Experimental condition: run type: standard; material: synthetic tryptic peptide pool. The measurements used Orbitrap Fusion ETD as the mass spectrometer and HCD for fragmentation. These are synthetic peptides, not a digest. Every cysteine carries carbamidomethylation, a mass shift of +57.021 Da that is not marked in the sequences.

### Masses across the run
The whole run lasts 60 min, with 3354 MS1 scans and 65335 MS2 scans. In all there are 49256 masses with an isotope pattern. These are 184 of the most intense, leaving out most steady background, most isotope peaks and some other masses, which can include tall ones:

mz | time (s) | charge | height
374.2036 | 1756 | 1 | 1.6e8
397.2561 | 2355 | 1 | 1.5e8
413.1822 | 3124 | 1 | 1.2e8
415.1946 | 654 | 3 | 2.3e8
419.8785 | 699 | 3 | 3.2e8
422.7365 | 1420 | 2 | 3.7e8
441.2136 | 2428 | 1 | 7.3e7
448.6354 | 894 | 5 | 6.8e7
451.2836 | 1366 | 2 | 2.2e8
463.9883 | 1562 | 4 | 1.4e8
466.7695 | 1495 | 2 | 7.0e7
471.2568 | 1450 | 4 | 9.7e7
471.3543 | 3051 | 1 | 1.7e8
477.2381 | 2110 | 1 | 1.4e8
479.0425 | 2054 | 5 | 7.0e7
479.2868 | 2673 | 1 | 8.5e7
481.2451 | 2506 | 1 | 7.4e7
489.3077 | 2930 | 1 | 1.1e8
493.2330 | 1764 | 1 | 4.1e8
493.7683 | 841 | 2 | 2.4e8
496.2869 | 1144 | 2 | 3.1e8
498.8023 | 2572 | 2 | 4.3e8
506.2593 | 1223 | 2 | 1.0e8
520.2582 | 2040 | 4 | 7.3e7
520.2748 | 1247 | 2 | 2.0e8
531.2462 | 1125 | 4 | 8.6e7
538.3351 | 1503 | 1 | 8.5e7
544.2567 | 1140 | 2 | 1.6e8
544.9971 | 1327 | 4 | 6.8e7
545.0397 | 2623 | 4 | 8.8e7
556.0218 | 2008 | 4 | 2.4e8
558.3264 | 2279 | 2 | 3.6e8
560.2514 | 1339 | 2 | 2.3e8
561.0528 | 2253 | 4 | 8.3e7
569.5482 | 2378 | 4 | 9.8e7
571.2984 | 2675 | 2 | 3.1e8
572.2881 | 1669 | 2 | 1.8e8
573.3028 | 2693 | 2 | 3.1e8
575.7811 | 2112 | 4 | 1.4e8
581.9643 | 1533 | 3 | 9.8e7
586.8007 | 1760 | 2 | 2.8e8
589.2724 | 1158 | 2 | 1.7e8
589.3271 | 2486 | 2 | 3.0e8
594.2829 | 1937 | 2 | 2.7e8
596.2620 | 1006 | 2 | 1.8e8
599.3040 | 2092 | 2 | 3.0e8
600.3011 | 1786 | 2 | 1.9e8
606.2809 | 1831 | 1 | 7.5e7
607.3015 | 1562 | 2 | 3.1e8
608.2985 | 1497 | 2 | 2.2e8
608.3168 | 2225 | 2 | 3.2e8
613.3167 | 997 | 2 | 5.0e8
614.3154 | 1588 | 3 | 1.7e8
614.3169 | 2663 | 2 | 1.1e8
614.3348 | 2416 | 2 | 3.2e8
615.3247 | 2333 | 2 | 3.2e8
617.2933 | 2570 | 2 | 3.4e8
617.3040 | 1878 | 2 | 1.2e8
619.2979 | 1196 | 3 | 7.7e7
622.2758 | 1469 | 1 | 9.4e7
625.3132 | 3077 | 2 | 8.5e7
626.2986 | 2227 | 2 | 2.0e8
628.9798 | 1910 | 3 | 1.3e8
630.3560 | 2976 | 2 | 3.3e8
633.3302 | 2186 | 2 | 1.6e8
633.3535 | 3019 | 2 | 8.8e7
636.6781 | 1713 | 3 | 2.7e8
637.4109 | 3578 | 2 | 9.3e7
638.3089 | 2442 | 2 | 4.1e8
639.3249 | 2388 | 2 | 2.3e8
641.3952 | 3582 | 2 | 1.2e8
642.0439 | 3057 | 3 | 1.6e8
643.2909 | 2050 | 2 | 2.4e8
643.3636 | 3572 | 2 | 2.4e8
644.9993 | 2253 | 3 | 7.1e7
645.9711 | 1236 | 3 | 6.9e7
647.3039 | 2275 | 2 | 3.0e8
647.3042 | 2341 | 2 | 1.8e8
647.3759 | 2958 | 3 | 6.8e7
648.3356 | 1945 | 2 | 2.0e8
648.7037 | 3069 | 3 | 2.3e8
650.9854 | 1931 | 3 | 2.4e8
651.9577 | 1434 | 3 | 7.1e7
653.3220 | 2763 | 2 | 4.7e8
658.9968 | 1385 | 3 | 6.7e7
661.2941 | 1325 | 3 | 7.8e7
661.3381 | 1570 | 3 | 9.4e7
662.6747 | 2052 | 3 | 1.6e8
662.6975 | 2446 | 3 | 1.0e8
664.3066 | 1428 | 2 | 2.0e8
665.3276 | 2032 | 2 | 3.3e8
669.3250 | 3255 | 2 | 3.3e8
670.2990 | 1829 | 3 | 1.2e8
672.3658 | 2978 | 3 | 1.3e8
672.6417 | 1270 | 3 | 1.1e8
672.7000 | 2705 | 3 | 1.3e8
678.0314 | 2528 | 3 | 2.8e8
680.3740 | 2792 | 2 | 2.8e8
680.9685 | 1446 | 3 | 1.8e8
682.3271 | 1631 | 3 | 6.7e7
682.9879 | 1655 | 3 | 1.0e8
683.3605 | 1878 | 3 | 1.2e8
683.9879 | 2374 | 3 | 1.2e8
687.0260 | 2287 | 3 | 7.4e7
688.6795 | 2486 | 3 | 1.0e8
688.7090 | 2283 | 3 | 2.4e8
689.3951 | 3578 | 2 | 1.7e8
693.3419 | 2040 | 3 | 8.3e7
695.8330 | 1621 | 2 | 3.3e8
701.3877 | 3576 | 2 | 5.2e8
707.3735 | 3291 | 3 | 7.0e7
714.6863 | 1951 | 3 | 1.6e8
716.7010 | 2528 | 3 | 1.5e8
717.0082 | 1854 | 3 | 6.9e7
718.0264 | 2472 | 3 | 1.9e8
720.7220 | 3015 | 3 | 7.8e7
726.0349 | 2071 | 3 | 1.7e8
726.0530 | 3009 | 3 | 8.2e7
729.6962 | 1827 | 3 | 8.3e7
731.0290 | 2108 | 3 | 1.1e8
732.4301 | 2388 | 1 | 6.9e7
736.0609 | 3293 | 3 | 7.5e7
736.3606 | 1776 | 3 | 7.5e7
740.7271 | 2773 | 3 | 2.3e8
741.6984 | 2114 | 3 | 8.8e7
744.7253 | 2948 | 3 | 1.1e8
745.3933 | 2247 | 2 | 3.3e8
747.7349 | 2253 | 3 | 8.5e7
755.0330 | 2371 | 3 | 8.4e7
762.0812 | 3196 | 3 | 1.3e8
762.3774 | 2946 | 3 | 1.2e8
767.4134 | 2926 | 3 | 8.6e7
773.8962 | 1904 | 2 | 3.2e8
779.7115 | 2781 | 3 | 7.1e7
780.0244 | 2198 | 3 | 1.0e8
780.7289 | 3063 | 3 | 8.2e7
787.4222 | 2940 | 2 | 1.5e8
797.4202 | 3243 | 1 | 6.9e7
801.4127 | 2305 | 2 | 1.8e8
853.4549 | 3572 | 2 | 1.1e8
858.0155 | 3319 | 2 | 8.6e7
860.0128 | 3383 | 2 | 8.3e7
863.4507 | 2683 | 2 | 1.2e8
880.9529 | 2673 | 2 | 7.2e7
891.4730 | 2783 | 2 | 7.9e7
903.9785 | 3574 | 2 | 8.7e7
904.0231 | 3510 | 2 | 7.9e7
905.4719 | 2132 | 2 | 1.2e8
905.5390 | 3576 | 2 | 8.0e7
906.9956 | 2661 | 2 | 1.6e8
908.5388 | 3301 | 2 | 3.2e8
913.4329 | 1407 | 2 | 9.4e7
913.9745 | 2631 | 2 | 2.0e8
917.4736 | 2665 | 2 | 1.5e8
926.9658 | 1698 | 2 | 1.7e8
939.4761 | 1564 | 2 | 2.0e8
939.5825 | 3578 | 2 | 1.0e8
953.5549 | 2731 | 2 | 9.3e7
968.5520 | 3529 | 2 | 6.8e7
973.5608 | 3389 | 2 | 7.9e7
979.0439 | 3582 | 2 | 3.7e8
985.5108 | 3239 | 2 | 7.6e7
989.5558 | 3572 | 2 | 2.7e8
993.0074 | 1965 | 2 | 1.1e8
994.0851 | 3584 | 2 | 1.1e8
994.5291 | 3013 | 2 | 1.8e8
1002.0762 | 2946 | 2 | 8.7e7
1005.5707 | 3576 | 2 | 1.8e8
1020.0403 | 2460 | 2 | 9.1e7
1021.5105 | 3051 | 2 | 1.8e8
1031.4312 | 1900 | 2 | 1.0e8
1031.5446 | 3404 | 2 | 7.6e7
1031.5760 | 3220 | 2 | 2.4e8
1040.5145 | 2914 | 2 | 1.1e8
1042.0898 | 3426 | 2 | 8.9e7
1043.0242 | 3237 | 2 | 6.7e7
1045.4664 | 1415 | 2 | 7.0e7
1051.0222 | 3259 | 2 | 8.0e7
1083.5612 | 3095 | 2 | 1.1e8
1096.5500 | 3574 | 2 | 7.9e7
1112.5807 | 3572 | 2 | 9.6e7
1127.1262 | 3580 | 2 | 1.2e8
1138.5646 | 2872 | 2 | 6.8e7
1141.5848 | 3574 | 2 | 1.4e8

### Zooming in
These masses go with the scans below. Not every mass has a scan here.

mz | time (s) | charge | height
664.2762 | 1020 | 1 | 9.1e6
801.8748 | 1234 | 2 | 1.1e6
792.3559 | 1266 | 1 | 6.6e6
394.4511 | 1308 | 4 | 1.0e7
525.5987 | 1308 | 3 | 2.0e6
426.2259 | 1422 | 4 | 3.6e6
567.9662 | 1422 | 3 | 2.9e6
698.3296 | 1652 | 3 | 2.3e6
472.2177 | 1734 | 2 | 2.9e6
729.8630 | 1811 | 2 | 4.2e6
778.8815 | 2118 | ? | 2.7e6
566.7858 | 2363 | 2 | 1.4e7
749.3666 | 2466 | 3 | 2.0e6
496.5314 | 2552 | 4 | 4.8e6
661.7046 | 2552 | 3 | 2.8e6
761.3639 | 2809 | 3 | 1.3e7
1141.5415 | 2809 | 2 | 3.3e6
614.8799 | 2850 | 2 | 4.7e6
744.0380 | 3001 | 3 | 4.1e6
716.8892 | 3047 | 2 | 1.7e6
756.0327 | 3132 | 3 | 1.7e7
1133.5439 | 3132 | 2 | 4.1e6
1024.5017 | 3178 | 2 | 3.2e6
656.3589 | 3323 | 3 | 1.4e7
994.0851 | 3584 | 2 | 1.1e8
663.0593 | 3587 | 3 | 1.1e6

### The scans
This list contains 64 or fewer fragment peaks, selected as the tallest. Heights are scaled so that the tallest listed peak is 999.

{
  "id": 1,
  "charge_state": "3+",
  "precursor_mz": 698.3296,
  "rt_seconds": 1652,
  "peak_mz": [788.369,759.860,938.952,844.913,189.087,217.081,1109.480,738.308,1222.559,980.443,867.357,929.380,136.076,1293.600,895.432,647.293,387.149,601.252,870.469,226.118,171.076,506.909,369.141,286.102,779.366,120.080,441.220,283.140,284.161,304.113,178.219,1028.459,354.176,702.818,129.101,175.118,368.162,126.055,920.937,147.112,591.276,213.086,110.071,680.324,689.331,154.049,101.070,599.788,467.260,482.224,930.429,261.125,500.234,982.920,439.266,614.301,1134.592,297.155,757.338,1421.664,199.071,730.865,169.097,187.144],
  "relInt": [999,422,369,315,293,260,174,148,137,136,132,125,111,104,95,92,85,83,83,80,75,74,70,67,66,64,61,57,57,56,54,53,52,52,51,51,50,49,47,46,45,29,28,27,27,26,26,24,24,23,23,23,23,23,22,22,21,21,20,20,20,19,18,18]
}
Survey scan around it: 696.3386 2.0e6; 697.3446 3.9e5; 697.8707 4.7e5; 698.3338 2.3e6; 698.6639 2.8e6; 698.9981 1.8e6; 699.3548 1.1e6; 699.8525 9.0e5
ID: SESTLGPQALELEHCHER
Confidence: near certain, 99%
Identified fragments: Q immonium 101.070, H immonium 110.071, y1+ 175.118, a2+ 189.087, b2-H2O+ 199.071, b2+ 217.081, internal PQ 226.118, internal GPQ 283.140, b3-H2O+ 286.102, internal PQA 297.155, b3+ 304.113, internal GPQA 354.176, b4-H2O+ 387.149, y3+ 441.220, b5-H2O+ 500.234, y4+ 601.252, y11-NH3++ 702.818, y5+ 738.308, y12++ 759.860, y13-H2O++ 779.366, y13++ 788.369, y14++ 844.913, y6+ 867.357, y16-NH3++ 930.429, y16++ 938.952, y7+ 980.443, y8+ 1109.480, y9+ 1222.559, y10+ 1293.600, y11+ 1421.664

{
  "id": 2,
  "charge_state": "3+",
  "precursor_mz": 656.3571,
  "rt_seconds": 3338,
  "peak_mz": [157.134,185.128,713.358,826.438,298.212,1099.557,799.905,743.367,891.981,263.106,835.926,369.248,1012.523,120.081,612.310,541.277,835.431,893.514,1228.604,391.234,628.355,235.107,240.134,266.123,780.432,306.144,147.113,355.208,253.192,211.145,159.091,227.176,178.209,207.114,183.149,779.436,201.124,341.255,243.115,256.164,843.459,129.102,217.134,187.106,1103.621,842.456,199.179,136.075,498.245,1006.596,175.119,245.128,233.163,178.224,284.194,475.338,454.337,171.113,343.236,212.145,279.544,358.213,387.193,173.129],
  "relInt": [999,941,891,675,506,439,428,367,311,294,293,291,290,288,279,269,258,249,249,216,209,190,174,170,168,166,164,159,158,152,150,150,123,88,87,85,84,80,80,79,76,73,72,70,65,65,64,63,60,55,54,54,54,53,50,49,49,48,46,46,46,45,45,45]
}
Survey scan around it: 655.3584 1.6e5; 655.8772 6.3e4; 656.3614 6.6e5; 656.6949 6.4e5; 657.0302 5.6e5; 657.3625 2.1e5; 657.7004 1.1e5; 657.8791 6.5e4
ID: ALLALGSLESWITAGEHAK
Confidence: near certain, 99%
Identified fragments: y1-H2O+ 129.102, y1+ 147.113, a2+ 157.134, W immonium 159.091, internal LG 171.113, b2+ 185.128, internal LL-CO 199.179, y2-NH3+ 201.124, internal LL 227.176, b3+ 298.212, a4+ 341.255, y3+ 355.208, b4+ 369.248, internal GSLE 387.193, y9-NH3++ 498.245, y5+ 541.277, y6+ 612.310, y7+ 713.358, y14++ 743.367, y15++ 799.905, y8+ 826.438, y16++ 835.431, y16++ iso1 835.926, y17++ 891.981, y9+ 1012.523, y10+ 1099.557, y11+ 1228.604

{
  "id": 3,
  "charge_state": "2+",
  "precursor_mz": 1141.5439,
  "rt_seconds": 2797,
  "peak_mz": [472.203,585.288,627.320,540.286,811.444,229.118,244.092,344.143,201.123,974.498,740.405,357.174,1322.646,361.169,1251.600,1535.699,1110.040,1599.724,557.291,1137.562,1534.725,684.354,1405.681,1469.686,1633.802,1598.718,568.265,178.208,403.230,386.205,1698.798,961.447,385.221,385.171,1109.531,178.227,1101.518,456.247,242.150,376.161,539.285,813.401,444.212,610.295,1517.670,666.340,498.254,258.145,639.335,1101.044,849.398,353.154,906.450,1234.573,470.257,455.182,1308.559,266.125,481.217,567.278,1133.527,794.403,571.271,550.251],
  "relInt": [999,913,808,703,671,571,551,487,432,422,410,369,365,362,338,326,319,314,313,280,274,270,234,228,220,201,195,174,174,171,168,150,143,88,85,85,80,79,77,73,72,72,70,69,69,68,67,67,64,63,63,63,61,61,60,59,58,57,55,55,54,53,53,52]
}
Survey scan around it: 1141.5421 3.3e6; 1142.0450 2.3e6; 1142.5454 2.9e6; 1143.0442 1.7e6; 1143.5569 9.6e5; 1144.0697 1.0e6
ID: DLDQLVEM[Oxidation]ANYYALSHQQK
Confidence: near certain, 99%
Identified fragments: a2+ 201.123, b2+ 229.118, internal QL 242.150, internal DQ 244.092, y2-NH3+ 258.145, internal HQ 266.125, b3+ 344.143, internal SHQ 353.154, internal LDQ 357.174, y3-H2O+ 385.221, y3-NH3+ 386.205, y3+ 403.230, a4+ 444.212, b4-NH3+ 455.182, internal DQLV 456.247, internal LDQL 470.257, b4+ 472.203, internal SHQQ 481.217, y4+ 540.286, a5+ 557.291, b5-H2O+ 567.278, b5-NH3+ 568.265, b5+ 585.288, y5-NH3+ 610.295, y5+ 627.320, b6-H2O+ 666.340, b6+ 684.354, y6+ 740.405, y7-NH3+ 794.403, y7+ 811.444, b7+ 813.401, y14++ 849.398, y16-NH3++ 961.447, y8+ 974.498, parent-CH4SO++ 1109.531, y9+ 1137.562, y10-NH3+ 1234.573, y10+ 1251.600, b11+ 1308.559, y11+ 1322.646, y12-CH4SO+ 1405.681, y12+ 1469.686, y13-CH4SO+ 1534.725, y13+ 1598.718, y13+ iso1 1599.724, y14-CH4SO+ 1633.802

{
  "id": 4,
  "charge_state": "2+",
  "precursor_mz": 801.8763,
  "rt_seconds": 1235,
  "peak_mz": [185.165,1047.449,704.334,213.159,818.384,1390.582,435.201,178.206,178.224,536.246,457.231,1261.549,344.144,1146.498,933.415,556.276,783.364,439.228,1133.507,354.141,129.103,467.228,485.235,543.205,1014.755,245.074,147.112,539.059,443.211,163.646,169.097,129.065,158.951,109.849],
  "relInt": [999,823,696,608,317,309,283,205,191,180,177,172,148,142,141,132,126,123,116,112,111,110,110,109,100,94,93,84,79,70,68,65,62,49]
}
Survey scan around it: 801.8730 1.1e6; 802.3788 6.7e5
ID: IVEDVNDNPATCQK
Confidence: near certain, 99%
Identified fragments: y1-H2O+ 129.103, y1+ 147.112, internal PA 169.097, a2+ 185.165, b2+ 213.159, internal ED 245.074, internal VED 344.144, y3+ 435.201, b4-H2O+ 439.228, internal VEDV 443.211, b4+ 457.231, y4+ 536.246, y6+ 704.334, y7+ 818.384, y8+ 933.415, y9+ 1047.449, y10+ 1146.498, y11+ 1261.549, y12+ 1390.582

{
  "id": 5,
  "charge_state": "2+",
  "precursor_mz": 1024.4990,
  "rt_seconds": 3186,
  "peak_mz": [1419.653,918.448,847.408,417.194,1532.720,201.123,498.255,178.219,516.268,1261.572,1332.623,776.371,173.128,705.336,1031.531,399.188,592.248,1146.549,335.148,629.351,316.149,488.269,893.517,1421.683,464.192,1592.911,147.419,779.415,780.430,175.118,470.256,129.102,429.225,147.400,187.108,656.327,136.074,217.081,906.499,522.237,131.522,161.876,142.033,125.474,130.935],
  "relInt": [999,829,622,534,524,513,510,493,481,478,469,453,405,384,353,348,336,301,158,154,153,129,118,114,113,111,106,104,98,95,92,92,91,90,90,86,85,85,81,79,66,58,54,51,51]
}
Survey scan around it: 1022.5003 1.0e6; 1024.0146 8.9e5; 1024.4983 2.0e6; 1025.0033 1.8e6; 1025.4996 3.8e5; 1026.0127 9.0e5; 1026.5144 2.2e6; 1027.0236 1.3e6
ID: SITDVLSADDIAAALQECR
Confidence: near certain, 99%
Identified fragments: a2+ 173.128, y1+ 175.118, b2+ 201.123, internal TD 217.081, internal TDV 316.149, y2+ 335.148, b4-H2O+ 399.188, b4+ 417.194, y3+ 464.192, a5+ 488.269, b5-H2O+ 498.255, b5+ 516.268, y4+ 592.248, b6+ 629.351, y5+ 705.336, y6+ 776.371, y7+ 847.408, y8+ 918.448, y9+ 1031.531, y10+ 1146.549, y11+ 1261.572, y12+ 1332.623, y13+ 1419.653, y14+ 1532.720

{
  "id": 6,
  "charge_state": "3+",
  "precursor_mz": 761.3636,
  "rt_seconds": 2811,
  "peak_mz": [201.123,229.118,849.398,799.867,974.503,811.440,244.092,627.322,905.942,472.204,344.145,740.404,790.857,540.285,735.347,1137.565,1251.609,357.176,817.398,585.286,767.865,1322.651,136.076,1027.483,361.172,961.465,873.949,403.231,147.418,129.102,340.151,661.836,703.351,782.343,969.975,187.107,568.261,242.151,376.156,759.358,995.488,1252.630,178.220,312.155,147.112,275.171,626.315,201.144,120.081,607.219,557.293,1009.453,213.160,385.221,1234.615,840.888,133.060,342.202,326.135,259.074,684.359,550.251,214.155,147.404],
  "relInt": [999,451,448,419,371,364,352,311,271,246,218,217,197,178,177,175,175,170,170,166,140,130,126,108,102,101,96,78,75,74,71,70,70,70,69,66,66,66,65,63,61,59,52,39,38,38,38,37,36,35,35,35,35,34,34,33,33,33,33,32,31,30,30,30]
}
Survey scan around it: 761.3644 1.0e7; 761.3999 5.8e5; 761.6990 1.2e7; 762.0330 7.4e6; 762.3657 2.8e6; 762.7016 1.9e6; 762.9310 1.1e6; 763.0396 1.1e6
Same neutral mass as scan 3, at another charge and at about the same time. The peaks in common include that scan's y5+, y6+, y7+, y8+, y9+, y10+, y11+ and y14++.
ID: DLDQLVEM[Oxidation]ANYYALSHQQK
Confidence: near certain, 99%
Identified fragments: y1-H2O+ 129.102, Y immonium 136.076, y1+ 147.112, a2+ 201.123, internal LV 213.160, internal QL-CO 214.155, b2+ 229.118, internal QL 242.151, internal DQ 244.092, y2+ 275.171, b3-H2O+ 326.135, internal LVE 342.202, b3+ 344.145, internal LDQ 357.176, internal VEM[Oxidation] 376.156, y3-H2O+ 385.221, y3+ 403.231, b4+ 472.204, y4+ 540.285, a5+ 557.293, b5-NH3+ 568.261, b5+ 585.286, y10++ 626.315, y5+ 627.322, y11++ 661.836, b6+ 684.359, y12-CH4SO++ 703.351, y12++ 735.347, y6+ 740.404, y13-CH4SO++ 767.865, y13-H2O++ 790.857, y13++ 799.867, y7+ 811.440, y14-CH4SO++ 817.398, y14-NH3++ 840.888, y14++ 849.398, y15-CH4SO++ 873.949, y15++ 905.942, y16-NH3++ 961.465, y16++ 969.975, y8+ 974.503, y17-CH4SO++ 995.488, y17++ 1027.483, y9+ 1137.565, y10+ 1251.609, y10+ iso1 1252.630, y11+ 1322.651

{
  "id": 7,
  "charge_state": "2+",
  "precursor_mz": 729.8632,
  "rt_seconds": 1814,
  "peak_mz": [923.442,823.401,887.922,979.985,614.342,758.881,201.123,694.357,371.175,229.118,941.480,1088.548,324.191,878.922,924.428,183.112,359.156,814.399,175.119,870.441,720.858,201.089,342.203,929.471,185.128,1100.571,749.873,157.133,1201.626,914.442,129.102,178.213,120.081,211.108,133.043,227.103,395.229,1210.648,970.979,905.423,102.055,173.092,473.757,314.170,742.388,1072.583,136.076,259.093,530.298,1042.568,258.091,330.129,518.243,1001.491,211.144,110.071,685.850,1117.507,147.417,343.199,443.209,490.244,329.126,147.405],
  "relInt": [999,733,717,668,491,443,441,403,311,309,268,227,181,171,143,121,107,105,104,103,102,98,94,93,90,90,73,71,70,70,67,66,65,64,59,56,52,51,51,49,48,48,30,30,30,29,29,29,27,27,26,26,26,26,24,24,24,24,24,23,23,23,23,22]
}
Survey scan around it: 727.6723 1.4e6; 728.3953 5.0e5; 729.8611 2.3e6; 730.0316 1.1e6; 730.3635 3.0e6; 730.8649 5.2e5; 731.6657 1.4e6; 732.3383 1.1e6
ID: CPLFAQQRVPEGG
Confidence: near certain, 99%
Identified fragments: E immonium 102.055, F immonium 120.081, a1+ 133.043, b2+ 258.091, y4+ 359.156, b3+ 371.175, a4+ 490.244, b4+ 518.243, parent-H2O++ 720.858, y7+ 742.388, y8+ 870.441, y9+ 941.480, b8+ 1001.491, a9+ 1072.583, y10+ 1088.548, b9+ 1100.571, y11+ 1201.626

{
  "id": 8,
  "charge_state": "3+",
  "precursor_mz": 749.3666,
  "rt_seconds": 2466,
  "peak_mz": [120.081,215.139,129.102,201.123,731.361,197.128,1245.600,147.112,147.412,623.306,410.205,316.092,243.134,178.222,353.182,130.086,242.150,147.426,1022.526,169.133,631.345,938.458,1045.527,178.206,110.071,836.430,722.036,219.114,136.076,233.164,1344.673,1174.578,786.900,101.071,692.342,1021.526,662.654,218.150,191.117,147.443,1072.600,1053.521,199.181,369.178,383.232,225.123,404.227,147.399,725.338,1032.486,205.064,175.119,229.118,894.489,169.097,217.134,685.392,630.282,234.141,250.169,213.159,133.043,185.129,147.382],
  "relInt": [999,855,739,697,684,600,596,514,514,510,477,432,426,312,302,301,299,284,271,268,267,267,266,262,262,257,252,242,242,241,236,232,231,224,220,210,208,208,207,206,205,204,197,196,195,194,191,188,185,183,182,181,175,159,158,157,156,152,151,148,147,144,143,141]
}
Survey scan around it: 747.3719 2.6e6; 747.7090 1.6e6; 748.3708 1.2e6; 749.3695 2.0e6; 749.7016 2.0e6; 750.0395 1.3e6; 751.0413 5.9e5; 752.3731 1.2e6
ID: ELQGM[Oxidation]VEVVAENYHNIWAK
Confidence: near certain, 99%
Identified fragments: Q immonium 101.071, H immonium 110.071, y1-H2O+ 129.102, y1-NH3+ 130.086, Y immonium 136.076, y1+ 147.112, y2-NH3+ 201.123, a2+ 215.139, y2+ 218.150, b2-H2O+ 225.123, b2+ 243.134, b3-H2O+ 353.182, y3+ 404.227, b4-H2O+ 410.205, y10++ 623.306, y13++ 786.900, y14++ 836.430, y16++ 938.458, y8+ 1045.527, y9+ 1174.578, y10+ 1245.600, y11+ 1344.673

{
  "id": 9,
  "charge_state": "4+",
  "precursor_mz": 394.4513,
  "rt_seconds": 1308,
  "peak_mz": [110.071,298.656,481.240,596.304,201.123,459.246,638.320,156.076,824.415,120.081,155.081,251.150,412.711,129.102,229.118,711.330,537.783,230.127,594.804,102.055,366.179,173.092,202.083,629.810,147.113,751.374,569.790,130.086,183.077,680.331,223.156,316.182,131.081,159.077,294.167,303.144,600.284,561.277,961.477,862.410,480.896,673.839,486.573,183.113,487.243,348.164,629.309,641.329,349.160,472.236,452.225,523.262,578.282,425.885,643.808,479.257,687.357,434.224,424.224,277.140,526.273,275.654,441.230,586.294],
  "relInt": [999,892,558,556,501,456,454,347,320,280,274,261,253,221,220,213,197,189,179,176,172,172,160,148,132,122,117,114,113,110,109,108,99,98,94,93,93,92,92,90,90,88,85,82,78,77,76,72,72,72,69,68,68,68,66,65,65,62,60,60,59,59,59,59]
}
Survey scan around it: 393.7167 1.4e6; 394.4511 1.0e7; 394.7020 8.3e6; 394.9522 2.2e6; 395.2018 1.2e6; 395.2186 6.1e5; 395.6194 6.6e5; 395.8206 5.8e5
ID: VEASNLHLDHRFH
Confidence: near certain, 99%
Identified fragments: E immonium 102.055, H immonium 110.071, F immonium 120.081, internal AS-CO 131.081, y1+ 156.076, internal AS 159.077, a2+ 201.123, internal SN 202.083, internal LH-CO 223.156, b2+ 229.118, y3++ 230.127, internal LH 251.150, internal HR 294.167, y4++ 298.656, y2+ 303.144, internal HLD 366.179, y6++ 412.711, y10+++ 425.885, y3-H2O+ 441.230, internal SNLH 452.225, y3+ 459.246, y7-H2O++ 472.236, internal LHLD 479.257, y7++ 481.240, y8++ 537.783, y9-NH3++ 586.294, y9++ 594.804, y4+ 596.304, y10-H2O++ 629.309, y10-NH3++ 629.810, y10++ 638.320, y11++ 673.839, y5+ 711.330, b7+ 751.374, y6+ 824.415, y7+ 961.477

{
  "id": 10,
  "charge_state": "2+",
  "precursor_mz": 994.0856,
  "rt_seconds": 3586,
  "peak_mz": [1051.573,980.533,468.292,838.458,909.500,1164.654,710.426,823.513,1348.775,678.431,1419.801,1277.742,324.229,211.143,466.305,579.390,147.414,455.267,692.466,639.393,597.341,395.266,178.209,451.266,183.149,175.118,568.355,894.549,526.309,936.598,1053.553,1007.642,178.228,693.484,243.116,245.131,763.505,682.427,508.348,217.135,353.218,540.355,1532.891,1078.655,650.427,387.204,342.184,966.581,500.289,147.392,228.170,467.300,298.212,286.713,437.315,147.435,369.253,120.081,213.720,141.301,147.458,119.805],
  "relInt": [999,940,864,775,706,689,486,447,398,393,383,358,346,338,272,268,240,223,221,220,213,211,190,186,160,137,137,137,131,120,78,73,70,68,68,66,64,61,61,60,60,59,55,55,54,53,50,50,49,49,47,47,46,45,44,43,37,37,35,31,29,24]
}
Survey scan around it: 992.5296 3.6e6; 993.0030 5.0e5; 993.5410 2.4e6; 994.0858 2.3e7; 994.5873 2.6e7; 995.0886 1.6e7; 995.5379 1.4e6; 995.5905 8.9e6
ID: MLPLLAALLAAACPLPPVR
Confidence: near certain, 99%
Identified fragments: y1+ 175.118, internal LP-CO 183.149, internal LP 211.143, a2+ 217.135, b2+ 245.131, internal LLA 298.212, internal LPL 324.229, b3+ 342.184, internal LLAA 369.253, internal PLLA 395.266, internal LPLL 437.315, y4-NH3+ 451.266, b4+ 455.267, internal PLLAA 466.305, y4+ 468.292, a5+ 540.355, b5+ 568.355, internal PLLAAL 579.390, b6+ 639.393, y6+ 678.431, a7+ 682.427, b7+ 710.426, b8+ 823.513, y7+ 838.458, y8+ 909.500, b9+ 936.598, y9+ 980.533, b10+ 1007.642, y10+ 1051.573, b11+ 1078.655, y11+ 1164.654, y12+ 1277.742, y13+ 1348.775, y14+ 1419.801, y15+ 1532.891

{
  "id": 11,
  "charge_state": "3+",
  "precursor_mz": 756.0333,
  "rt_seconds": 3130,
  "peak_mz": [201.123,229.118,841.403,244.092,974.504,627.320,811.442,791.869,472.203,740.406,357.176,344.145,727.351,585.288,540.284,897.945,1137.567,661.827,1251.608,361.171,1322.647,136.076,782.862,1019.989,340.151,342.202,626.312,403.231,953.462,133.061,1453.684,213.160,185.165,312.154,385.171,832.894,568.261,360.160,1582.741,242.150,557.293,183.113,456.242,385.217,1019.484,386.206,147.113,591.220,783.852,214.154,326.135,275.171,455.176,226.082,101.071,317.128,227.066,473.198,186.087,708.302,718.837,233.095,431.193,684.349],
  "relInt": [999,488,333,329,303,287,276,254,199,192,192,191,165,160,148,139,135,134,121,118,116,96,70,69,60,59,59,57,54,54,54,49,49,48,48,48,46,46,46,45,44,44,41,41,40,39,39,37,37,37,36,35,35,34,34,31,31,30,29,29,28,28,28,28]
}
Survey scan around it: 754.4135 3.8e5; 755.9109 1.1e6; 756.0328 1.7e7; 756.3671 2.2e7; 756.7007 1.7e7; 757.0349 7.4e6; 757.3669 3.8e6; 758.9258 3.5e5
Relative to scan 6, this peptide measures about 15.99 Da lighter. Shared peaks include that scan's y6+, y7+, y8+, y9+, y10+, y10++, y11+ and y11++. Moved by the same mass, divided by the ion's charge: scan 6's y12++ to 727.351, y13++ to 791.869, y14++ to 841.403, y15++ to 897.945, y17++ to 1019.484.
ID: DLDQLVEMANYYALSHQQK
Confidence: near certain, 99%
Identified fragments: Q immonium 101.071, Y immonium 136.076, y1+ 147.113, internal LV-CO 185.165, internal AN 186.087, a2+ 201.123, internal LV 213.160, internal QL-CO 214.154, b2+ 229.118, internal QL 242.150, internal DQ 244.092, y2+ 275.171, internal MAN 317.128, b3-H2O+ 326.135, internal LVE 342.202, b3+ 344.145, internal LDQ 357.176, internal VEM 360.160, y3-H2O+ 385.217, y3-NH3+ 386.206, y3+ 403.231, internal VEMA 431.193, b4-NH3+ 455.176, internal DQLV 456.242, b4+ 472.203, b4+ iso1 473.198, y4+ 540.284, a5+ 557.293, b5-NH3+ 568.261, b5+ 585.288, y10++ 626.312, y5+ 627.320, y11++ 661.827, b6+ 684.349, y12-NH3++ 718.837, y12++ 727.351, y6+ 740.406, y13-H2O++ 782.862, y13++ 791.869, y7+ 811.442, y14-NH3++ 832.894, y14++ 841.403, y15++ 897.945, y16-NH3++ 953.462, y8+ 974.504, y17++ 1019.484, y17++ iso1 1019.989, y9+ 1137.567, y10+ 1251.608, y11+ 1322.647, y12+ 1453.684, y13+ 1582.741

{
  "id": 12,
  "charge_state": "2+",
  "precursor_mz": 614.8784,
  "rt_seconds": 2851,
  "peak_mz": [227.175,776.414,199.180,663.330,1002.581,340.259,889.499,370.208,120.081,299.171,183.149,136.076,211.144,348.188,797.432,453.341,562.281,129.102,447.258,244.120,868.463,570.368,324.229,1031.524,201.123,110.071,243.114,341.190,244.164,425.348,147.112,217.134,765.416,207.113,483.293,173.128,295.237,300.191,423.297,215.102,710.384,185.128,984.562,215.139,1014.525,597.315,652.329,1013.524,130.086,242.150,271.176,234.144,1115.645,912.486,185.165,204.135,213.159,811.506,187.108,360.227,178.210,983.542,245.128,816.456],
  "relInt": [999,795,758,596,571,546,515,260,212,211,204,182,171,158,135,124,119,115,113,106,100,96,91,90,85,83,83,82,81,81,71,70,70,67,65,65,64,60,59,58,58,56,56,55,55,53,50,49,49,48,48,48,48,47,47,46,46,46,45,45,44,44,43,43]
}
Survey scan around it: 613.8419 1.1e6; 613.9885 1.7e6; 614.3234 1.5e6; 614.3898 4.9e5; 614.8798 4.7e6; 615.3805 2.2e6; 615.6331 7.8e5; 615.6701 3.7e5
ID: LLLLLTDVNSK
Confidence: near certain, 99%
Identified fragments: y1-H2O+ 129.102, y1-NH3+ 130.086, y1+ 147.112, internal DV-CO 187.108, a2+ 199.180, internal DV 215.102, internal LT 215.139, b2+ 227.175, y2+ 234.144, b3+ 340.259, y3+ 348.188, a4+ 425.348, y4+ 447.258, b4+ 453.341, y5+ 562.281, y6+ 663.330, y7+ 776.414, y8+ 889.499, y9-H2O+ 984.562, y9+ 1002.581

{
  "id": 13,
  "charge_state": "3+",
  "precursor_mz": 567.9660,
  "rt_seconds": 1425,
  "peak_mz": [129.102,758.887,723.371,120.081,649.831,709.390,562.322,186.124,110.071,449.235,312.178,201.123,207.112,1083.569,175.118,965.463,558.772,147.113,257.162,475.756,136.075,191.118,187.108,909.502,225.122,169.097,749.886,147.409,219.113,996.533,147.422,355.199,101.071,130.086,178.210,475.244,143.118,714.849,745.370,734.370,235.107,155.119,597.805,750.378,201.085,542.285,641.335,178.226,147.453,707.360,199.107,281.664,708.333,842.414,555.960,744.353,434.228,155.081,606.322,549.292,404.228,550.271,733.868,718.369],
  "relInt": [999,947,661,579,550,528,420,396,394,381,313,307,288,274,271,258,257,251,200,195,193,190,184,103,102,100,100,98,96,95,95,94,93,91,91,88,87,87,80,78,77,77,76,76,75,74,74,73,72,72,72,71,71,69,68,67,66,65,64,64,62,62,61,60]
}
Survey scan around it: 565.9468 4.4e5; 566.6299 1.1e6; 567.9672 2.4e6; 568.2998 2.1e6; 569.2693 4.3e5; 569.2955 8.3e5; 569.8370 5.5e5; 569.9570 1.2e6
ID: GKAFSQSSSLFLHHR
Confidence: near certain, 99%
Identified fragments: Q immonium 101.071, H immonium 110.071, b3-H2O++ 120.081, b2-NH3+ 169.097, y1+ 175.118, b2+ 186.124, internal AF-CO 191.118, internal SL 201.123, internal FS-CO 207.112, internal AF 219.113, y3++ 225.122, internal FS 235.107, b3+ 257.162, y4++ 281.664, y2+ 312.178, y5++ 355.199, b4+ 404.228, y3+ 449.235, y9++ 542.285, y4+ 562.322, y10-NH3++ 597.805, y10++ 606.322, y11++ 649.831, y5+ 709.390, y12-NH3++ 714.849, y12++ 723.371, y13-H2O++ 749.886, y13-NH3++ 750.378, y13++ 758.887, y7+ 909.502, y8+ 996.533, y9+ 1083.569

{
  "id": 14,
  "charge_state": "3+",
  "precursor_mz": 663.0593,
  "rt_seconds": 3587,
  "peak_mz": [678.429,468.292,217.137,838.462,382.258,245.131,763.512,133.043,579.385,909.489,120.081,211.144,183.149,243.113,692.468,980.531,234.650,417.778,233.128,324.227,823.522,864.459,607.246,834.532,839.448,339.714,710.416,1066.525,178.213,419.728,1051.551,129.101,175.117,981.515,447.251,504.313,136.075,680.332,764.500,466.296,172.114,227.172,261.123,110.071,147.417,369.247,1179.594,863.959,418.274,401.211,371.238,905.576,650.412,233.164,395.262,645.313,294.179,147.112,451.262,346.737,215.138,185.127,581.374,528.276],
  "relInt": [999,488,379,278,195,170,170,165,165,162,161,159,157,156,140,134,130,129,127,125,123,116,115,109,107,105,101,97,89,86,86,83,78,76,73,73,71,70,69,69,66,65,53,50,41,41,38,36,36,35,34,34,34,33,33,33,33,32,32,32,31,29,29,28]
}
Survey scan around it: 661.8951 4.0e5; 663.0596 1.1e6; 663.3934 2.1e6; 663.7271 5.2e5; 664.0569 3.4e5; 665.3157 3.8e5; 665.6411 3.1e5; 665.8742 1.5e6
The same neutral mass as scan 10, in a different charge state and at about the same time. Recurring here: scan 10's b8+, y1+, y4+, y6+, y7+, y8+, y9+ and y10+.
ID: MLPLLAALLAAACPLPPVR
Confidence: near certain, 99%
Identified fragments: C(cam) immonium 133.043, y1+ 175.117, internal LP-CO 183.149, internal LA 185.127, internal LP 211.144, a2+ 217.137, internal LL 227.172, y4++ 234.650, b2+ 245.131, internal PPV 294.179, internal LPL 324.227, y6++ 339.714, internal LLAA 369.247, y3+ 371.238, internal PLLA 395.262, y7++ 419.728, y4-NH3+ 451.262, internal PLLAA 466.296, y4+ 468.292, internal PLPPV 504.313, internal PLLAAL 579.385, y5+ 581.374, y6+ 678.429, b7+ 710.416, b8+ 823.522, y7+ 838.462, y8+ 909.489, y9+ 980.531, y10+ 1051.551

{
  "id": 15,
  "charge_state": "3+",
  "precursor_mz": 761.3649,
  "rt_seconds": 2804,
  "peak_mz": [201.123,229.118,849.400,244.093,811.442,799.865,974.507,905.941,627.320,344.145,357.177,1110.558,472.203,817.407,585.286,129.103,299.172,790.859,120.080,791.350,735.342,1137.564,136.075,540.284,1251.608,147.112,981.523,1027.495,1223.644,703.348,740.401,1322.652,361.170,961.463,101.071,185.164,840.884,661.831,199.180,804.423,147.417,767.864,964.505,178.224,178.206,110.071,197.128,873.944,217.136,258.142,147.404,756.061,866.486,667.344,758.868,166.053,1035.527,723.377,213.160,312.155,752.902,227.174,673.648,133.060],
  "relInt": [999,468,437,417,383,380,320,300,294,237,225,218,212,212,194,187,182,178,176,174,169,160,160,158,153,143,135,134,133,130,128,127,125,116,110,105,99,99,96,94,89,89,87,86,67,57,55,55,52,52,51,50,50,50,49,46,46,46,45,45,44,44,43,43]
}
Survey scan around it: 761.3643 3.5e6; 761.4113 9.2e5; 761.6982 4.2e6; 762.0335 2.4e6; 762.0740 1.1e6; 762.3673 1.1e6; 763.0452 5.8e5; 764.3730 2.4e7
Same neutral mass as scan 3, at another charge and at about the same time. The peaks in common include that scan's y5+, y6+, y7+, y8+, y9+, y10+, y11+ and y14++.
ID: DLDQLVEM[Oxidation]ANYYALSHQQK
Confidence: near certain, 99%
Identified fragments: Q immonium 101.071, H immonium 110.071, y1-H2O+ 129.103, Y immonium 136.075, y1+ 147.112, internal LV-CO 185.164, a2+ 201.123, internal LV 213.160, b2+ 229.118, internal DQ 244.093, y2-NH3+ 258.142, b3+ 344.145, internal LDQ 357.177, b4+ 472.203, y4+ 540.284, b5+ 585.286, y5+ 627.320, y11++ 661.831, y12-CH4SO++ 703.348, y6-NH3+ 723.377, y12++ 735.342, y6+ 740.401, y13-CH4SO++ 767.864, y13-H2O++ 790.859, y13-NH3++ 791.350, y13++ 799.865, y7+ 811.442, y14-CH4SO++ 817.407, y14-NH3++ 840.884, y14++ 849.400, y15-CH4SO++ 873.944, y15++ 905.941, y16-NH3++ 961.463, y8+ 974.507, y17++ 1027.495, y9+ 1137.564, y10+ 1251.608, y11+ 1322.652

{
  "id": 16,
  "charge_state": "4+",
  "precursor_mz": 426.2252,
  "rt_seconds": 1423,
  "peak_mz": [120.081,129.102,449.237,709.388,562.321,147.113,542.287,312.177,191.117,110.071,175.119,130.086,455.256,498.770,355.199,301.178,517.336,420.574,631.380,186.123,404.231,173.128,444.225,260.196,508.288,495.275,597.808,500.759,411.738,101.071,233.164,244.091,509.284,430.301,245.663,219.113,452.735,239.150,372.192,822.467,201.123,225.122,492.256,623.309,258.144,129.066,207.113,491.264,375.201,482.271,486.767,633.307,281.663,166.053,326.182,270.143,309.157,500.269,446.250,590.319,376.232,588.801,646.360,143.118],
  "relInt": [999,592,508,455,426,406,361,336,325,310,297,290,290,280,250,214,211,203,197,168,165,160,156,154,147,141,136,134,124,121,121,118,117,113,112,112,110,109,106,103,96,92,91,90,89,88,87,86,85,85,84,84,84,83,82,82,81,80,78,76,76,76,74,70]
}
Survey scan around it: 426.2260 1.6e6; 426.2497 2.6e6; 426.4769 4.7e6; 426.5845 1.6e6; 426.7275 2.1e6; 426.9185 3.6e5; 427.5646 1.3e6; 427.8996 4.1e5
Same neutral mass as scan 13, at another charge and at about the same time. Shared peaks include that scan's y2+, y3+, y3++, y4+, y4++, y5+, y5++ and y9++.
ID: GKAFSQSSSLFLHHR
Confidence: near certain, 99%
Identified fragments: Q immonium 101.071, H immonium 110.071, b3-H2O++ 120.081, internal SL-CO 173.128, y1+ 175.119, b2+ 186.123, internal AF-CO 191.117, internal SL 201.123, internal AF 219.113, y3++ 225.122, b3-H2O+ 239.150, y4++ 281.663, y2+ 312.177, y5++ 355.199, a4+ 376.232, b4+ 404.231, y6++ 411.738, y7-H2O++ 446.250, y3+ 449.237, y7++ 455.256, b5+ 491.264, y8++ 498.770, y9++ 542.287, y4+ 562.321, y10-NH3++ 597.808, y5+ 709.388, y6+ 822.467

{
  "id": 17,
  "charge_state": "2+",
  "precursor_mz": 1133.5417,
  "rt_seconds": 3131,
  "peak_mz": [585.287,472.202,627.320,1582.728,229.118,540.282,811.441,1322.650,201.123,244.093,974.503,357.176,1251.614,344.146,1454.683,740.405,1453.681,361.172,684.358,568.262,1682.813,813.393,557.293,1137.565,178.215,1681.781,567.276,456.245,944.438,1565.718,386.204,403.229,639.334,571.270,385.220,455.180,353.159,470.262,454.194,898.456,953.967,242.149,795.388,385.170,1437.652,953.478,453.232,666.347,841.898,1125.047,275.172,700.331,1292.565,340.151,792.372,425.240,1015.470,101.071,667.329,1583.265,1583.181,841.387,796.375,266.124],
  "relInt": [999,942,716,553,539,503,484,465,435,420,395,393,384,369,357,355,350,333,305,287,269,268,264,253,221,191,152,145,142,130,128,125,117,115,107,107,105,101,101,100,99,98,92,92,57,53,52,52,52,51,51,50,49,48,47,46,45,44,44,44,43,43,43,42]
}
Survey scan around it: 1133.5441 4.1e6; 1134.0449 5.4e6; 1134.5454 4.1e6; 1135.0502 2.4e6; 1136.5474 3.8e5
Same neutral mass as scan 11, in a different charge state and at about the same time. Recurring here: that scan's y7+, y8+, y9+, y10+, y11+, y12+, y13+ and y14++.
ID: DLDQLVEMANYYALSHQQK
Confidence: near certain, 99%
Identified fragments: Q immonium 101.071, a2+ 201.123, b2+ 229.118, internal QL 242.149, internal DQ 244.093, internal HQ 266.124, y2+ 275.172, b3+ 344.146, internal SHQ 353.159, internal LDQ 357.176, y3-H2O+ 385.220, y3-NH3+ 386.204, y3+ 403.229, b4-H2O+ 454.194, b4-NH3+ 455.180, internal DQLV 456.245, internal LDQL 470.262, b4+ 472.202, y4+ 540.282, a5+ 557.293, b5-H2O+ 567.276, b5-NH3+ 568.262, b5+ 585.287, y5+ 627.320, b6-H2O+ 666.347, b6-NH3+ 667.329, b6+ 684.358, y6+ 740.405, b7-H2O+ 795.388, b7-NH3+ 796.375, y7+ 811.441, b7+ 813.393, y14++ 841.387, y14++ iso1 841.898, b8+ 944.438, y8+ 974.503, b9+ 1015.470, parent-NH3++ 1125.047, y9+ 1137.565, y10+ 1251.614, b11+ 1292.565, y11+ 1322.650, b12-H2O+ 1437.652, y12+ 1453.681, y12+ iso1 1454.683, y13-NH3+ 1565.718, y13+ 1582.728, y14+ 1681.781

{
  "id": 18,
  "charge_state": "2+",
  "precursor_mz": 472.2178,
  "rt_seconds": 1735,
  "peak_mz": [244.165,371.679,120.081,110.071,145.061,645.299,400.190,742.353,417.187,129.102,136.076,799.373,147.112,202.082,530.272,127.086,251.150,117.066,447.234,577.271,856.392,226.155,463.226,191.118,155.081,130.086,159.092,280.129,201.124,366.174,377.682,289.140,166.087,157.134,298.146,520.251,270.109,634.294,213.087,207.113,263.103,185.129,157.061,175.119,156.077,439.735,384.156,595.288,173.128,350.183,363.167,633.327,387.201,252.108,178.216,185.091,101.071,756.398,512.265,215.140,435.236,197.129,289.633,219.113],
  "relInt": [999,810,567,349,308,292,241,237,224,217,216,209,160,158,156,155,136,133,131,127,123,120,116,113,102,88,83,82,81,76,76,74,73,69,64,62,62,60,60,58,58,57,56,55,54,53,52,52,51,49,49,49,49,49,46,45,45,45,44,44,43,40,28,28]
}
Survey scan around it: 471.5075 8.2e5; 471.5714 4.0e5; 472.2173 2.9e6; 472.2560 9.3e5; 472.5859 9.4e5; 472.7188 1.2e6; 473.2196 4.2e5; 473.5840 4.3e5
ID: SGGPDLHNF
Confidence: near certain, 99%
Identified fragments: H immonium 110.071, a2+ 117.066, F immonium 120.081, internal GP-CO 127.086, b2+ 145.061, internal GP 155.081, y1+ 166.087, internal PD-CO 185.091, b3+ 202.082, internal PD 213.087, internal LH 251.150, internal HN 252.108, y2-NH3+ 263.103, internal GPD 270.109, y2+ 280.129, y6-NH3++ 363.167, internal DLH 366.174, y6++ 371.679, y7++ 400.190, y3+ 417.187, internal PDLH 463.226, y4-H2O+ 512.265, y4+ 530.272, internal PDLHN 577.271, y5+ 645.299, y6+ 742.353, y7+ 799.373, y8+ 856.392

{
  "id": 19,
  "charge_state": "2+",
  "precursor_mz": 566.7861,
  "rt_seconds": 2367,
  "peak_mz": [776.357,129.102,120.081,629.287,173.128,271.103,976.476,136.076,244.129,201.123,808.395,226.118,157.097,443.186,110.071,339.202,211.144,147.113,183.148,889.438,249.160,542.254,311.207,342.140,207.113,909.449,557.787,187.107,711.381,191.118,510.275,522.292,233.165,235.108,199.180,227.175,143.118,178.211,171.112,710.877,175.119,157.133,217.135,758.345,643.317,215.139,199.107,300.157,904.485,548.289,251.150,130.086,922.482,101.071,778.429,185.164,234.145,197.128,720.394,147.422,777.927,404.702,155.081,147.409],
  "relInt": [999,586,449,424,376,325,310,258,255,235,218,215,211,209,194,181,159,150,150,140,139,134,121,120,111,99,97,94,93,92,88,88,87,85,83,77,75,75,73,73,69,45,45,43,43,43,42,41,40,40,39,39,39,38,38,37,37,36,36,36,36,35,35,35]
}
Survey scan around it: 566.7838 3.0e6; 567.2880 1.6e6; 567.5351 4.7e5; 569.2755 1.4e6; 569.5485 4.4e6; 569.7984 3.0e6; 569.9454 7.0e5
ID: GVSIFSVTAHD
Confidence: near certain, 99%
Identified fragments: H immonium 110.071, F immonium 120.081, a2+ 129.102, b2+ 157.097, internal SI-CO 173.128, internal VS 187.107, internal SI 201.123, internal FS-CO 207.113, b3-H2O+ 226.118, internal FS 235.108, b3+ 244.129, y2+ 271.103, b4-H2O+ 339.202, y3+ 342.140, y4+ 443.186, y5+ 542.254, y6+ 629.287, y7-H2O+ 758.345, y7+ 776.357, y8+ 889.438, y9+ 976.476

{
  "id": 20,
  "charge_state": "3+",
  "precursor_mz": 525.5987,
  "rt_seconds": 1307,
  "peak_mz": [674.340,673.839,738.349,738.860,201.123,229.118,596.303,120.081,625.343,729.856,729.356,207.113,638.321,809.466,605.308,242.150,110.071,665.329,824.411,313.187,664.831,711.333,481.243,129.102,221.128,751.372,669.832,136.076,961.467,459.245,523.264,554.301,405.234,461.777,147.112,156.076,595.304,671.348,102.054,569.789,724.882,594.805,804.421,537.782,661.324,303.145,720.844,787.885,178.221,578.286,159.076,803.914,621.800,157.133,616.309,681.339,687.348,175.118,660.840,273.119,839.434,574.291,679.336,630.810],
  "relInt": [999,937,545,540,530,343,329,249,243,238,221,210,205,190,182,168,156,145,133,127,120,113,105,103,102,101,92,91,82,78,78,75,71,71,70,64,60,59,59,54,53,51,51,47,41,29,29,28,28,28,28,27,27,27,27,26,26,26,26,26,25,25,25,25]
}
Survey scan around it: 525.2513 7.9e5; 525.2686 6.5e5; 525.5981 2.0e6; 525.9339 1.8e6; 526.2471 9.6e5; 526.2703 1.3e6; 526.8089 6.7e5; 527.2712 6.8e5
The same neutral mass as scan 9, at another charge and at about the same time. Shared peaks include that scan's y5+, y6+, y7+, y7++, y8++, y9++, y10++ and y11++.
ID: VEASNLHLDHRFH
Confidence: near certain, 99%
Identified fragments: E immonium 102.054, H immonium 110.071, F immonium 120.081, y1+ 156.076, internal AS 159.076, a2+ 201.123, b2+ 229.118, internal ASN 273.119, y2+ 303.145, y3+ 459.245, y7++ 481.243, y8++ 537.782, y4-H2O+ 578.286, y9++ 594.805, y9++ iso1 595.304, y4+ 596.303, y10++ 638.321, y11-H2O++ 664.831, y11-NH3++ 665.329, y11++ 673.839, y11++ iso1 674.340, y5+ 711.333, y12-H2O++ 729.356, y12-H2O++ iso1 729.856, b7+ 751.372, parent++ 787.885, y6+ 824.411, y7+ 961.467

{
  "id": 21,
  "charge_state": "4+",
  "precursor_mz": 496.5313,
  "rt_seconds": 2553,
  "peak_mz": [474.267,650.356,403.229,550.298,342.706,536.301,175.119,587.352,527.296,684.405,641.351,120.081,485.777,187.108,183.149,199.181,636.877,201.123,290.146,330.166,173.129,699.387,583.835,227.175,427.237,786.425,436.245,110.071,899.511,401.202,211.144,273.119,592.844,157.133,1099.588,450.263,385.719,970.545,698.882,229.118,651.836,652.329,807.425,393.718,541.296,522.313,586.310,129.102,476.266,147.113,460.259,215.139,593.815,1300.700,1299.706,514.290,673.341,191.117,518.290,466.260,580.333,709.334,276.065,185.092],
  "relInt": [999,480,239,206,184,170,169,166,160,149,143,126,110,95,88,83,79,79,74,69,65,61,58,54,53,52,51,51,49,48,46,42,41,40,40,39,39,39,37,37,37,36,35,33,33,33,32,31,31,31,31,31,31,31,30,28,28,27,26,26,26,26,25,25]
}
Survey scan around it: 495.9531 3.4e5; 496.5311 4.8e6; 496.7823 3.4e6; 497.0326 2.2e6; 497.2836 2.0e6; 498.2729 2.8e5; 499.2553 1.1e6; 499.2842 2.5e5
ID: SIPHTHLLATLDPLALDR
Confidence: near certain, 99%
Identified fragments: H immonium 110.071, a2+ 173.129, y1+ 175.119, internal IP-CO 183.149, internal LL-CO 199.181, b2+ 201.123, internal IP 211.144, internal TL 215.139, internal LL 227.175, internal LD 229.118, y2-NH3+ 273.119, y2+ 290.146, internal TLD 330.166, y6++ 342.706, b7++ 393.718, internal ATLD 401.202, y3+ 403.229, b8++ 450.263, b13+++ 466.260, y4+ 474.267, b9++ 485.777, b10-H2O++ 527.296, b11-H2O++ 583.835, internal PHTHL 586.310, y5+ 587.352, b11++ 592.844, b12-H2O++ 641.351, b12++ 650.356, b6+ 673.341, y6+ 684.405, b13++ 698.882, internal PHTHLL 699.387, b7+ 786.425, b8+ 899.511, b9+ 970.545, b12+ 1299.706, b12+ iso1 1300.700

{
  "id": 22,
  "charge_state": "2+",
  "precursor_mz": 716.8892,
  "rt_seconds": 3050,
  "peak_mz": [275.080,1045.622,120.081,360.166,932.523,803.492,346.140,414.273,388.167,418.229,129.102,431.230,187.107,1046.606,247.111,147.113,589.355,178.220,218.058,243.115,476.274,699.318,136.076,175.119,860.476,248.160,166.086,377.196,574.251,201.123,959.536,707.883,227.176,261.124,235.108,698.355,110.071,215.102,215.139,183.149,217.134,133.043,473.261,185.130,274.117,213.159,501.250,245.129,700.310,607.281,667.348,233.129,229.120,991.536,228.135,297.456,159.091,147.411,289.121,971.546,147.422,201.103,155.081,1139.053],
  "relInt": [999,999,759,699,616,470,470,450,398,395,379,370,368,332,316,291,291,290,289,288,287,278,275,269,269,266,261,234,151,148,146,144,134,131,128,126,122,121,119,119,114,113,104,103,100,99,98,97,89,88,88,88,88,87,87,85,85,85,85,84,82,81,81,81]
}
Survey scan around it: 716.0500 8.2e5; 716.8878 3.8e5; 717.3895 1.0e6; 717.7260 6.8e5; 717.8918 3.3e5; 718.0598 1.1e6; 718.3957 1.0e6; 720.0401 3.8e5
ID: CGGILETILVETK
Confidence: near certain, 99%
Identified fragments: y1-H2O+ 129.102, a1+ 133.043, y1+ 147.113, internal VE-CO 201.123, internal LV 213.159, internal TI 215.139, b2+ 218.058, internal IL 227.176, internal GGI 228.135, internal VE 229.120, y2+ 248.160, b3+ 275.080, y3-NH3+ 360.166, y3+ 377.196, b4+ 388.167, a5+ 473.261, y4+ 476.274, b5+ 501.250, y5+ 589.355, parent-H2O++ 707.883, y7+ 803.492, y8+ 932.523, y9+ 1045.622

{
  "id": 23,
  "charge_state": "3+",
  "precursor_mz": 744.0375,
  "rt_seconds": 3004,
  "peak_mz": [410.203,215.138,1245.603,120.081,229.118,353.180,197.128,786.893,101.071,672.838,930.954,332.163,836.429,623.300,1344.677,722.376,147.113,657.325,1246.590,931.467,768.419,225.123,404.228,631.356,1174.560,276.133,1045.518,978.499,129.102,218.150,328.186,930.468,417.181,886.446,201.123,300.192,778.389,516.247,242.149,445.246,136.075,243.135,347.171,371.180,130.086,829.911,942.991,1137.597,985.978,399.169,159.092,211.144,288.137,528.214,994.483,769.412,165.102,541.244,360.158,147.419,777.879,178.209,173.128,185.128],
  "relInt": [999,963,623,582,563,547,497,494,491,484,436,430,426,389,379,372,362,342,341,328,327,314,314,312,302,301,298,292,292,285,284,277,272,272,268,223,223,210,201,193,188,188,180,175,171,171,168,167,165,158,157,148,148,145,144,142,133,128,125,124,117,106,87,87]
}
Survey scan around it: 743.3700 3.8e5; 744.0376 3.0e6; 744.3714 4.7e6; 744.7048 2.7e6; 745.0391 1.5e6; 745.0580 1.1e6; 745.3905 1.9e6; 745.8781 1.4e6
Against scan 8, the neutral mass is about 15.99 Da lighter. Shared peaks include scan 8's y3+, y8+, y9+, y10+, y10++, y11+, y13++ and y14++. Shifted by that mass, divided by the ion's charge: scan 8's y16++ to 930.468.
ID: ELQGMVEVVAENYHNIWAK
Confidence: near certain, 99%
Identified fragments: Q immonium 101.071, y1-H2O+ 129.102, y1-NH3+ 130.086, Y immonium 136.075, y1+ 147.113, W immonium 159.092, y2-NH3+ 201.123, a2+ 215.138, y2+ 218.150, b2-H2O+ 225.123, internal VE 229.118, internal LQ 242.149, b2+ 243.135, internal GMV 288.137, internal VEV 328.186, b3-H2O+ 353.180, internal MVE 360.158, y3+ 404.228, b4-H2O+ 410.203, internal GMVE 417.181, b5-H2O+ 541.244, y10++ 623.300, y5+ 631.356, y11++ 672.838, y12++ 722.376, y6+ 768.419, y6+ iso1 769.412, y13-H2O++ 777.879, y13-NH3++ 778.389, y13++ 786.893, y14++ 836.429, b8+ 886.446, y16++ 930.468, y16++ iso1 930.954, y7+ 931.467, y17-NH3++ 985.978, y17++ 994.483, y8+ 1045.518, y9+ 1174.560, y10+ 1245.603, y10+ iso1 1246.590, y11+ 1344.677

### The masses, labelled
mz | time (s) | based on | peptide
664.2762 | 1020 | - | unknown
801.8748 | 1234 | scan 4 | IVEDVNDNPATCQK
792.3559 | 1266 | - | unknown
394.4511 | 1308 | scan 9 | VEASNLHLDHRFH
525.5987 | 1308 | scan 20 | VEASNLHLDHRFH
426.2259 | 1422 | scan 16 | GKAFSQSSSLFLHHR
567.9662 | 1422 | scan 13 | GKAFSQSSSLFLHHR
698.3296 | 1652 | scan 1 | SESTLGPQALELEHCHER
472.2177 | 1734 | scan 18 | SGGPDLHNF
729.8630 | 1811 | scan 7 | CPLFAQQRVPEGG
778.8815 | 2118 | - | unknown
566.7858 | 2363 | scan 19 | GVSIFSVTAHD
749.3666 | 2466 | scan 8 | ELQGM[Oxidation]VEVVAENYHNIWAK
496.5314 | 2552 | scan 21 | SIPHTHLLATLDPLALDR
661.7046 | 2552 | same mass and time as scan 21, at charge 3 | SIPHTHLLATLDPLALDR
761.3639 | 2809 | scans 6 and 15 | DLDQLVEM[Oxidation]ANYYALSHQQK
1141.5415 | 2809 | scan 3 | DLDQLVEM[Oxidation]ANYYALSHQQK
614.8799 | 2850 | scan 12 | LLLLLTDVNSK
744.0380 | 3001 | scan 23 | ELQGMVEVVAENYHNIWAK
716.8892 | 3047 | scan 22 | CGGILETILVETK
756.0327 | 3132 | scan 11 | DLDQLVEMANYYALSHQQK
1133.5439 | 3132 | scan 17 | DLDQLVEMANYYALSHQQK
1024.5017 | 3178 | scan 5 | SITDVLSADDIAAALQECR
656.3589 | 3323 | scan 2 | ALLALGSLESWITAGEHAK
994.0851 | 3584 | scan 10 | MLPLLAALLAAACPLPPVR
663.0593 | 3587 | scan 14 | MLPLLAALLAAACPLPPVR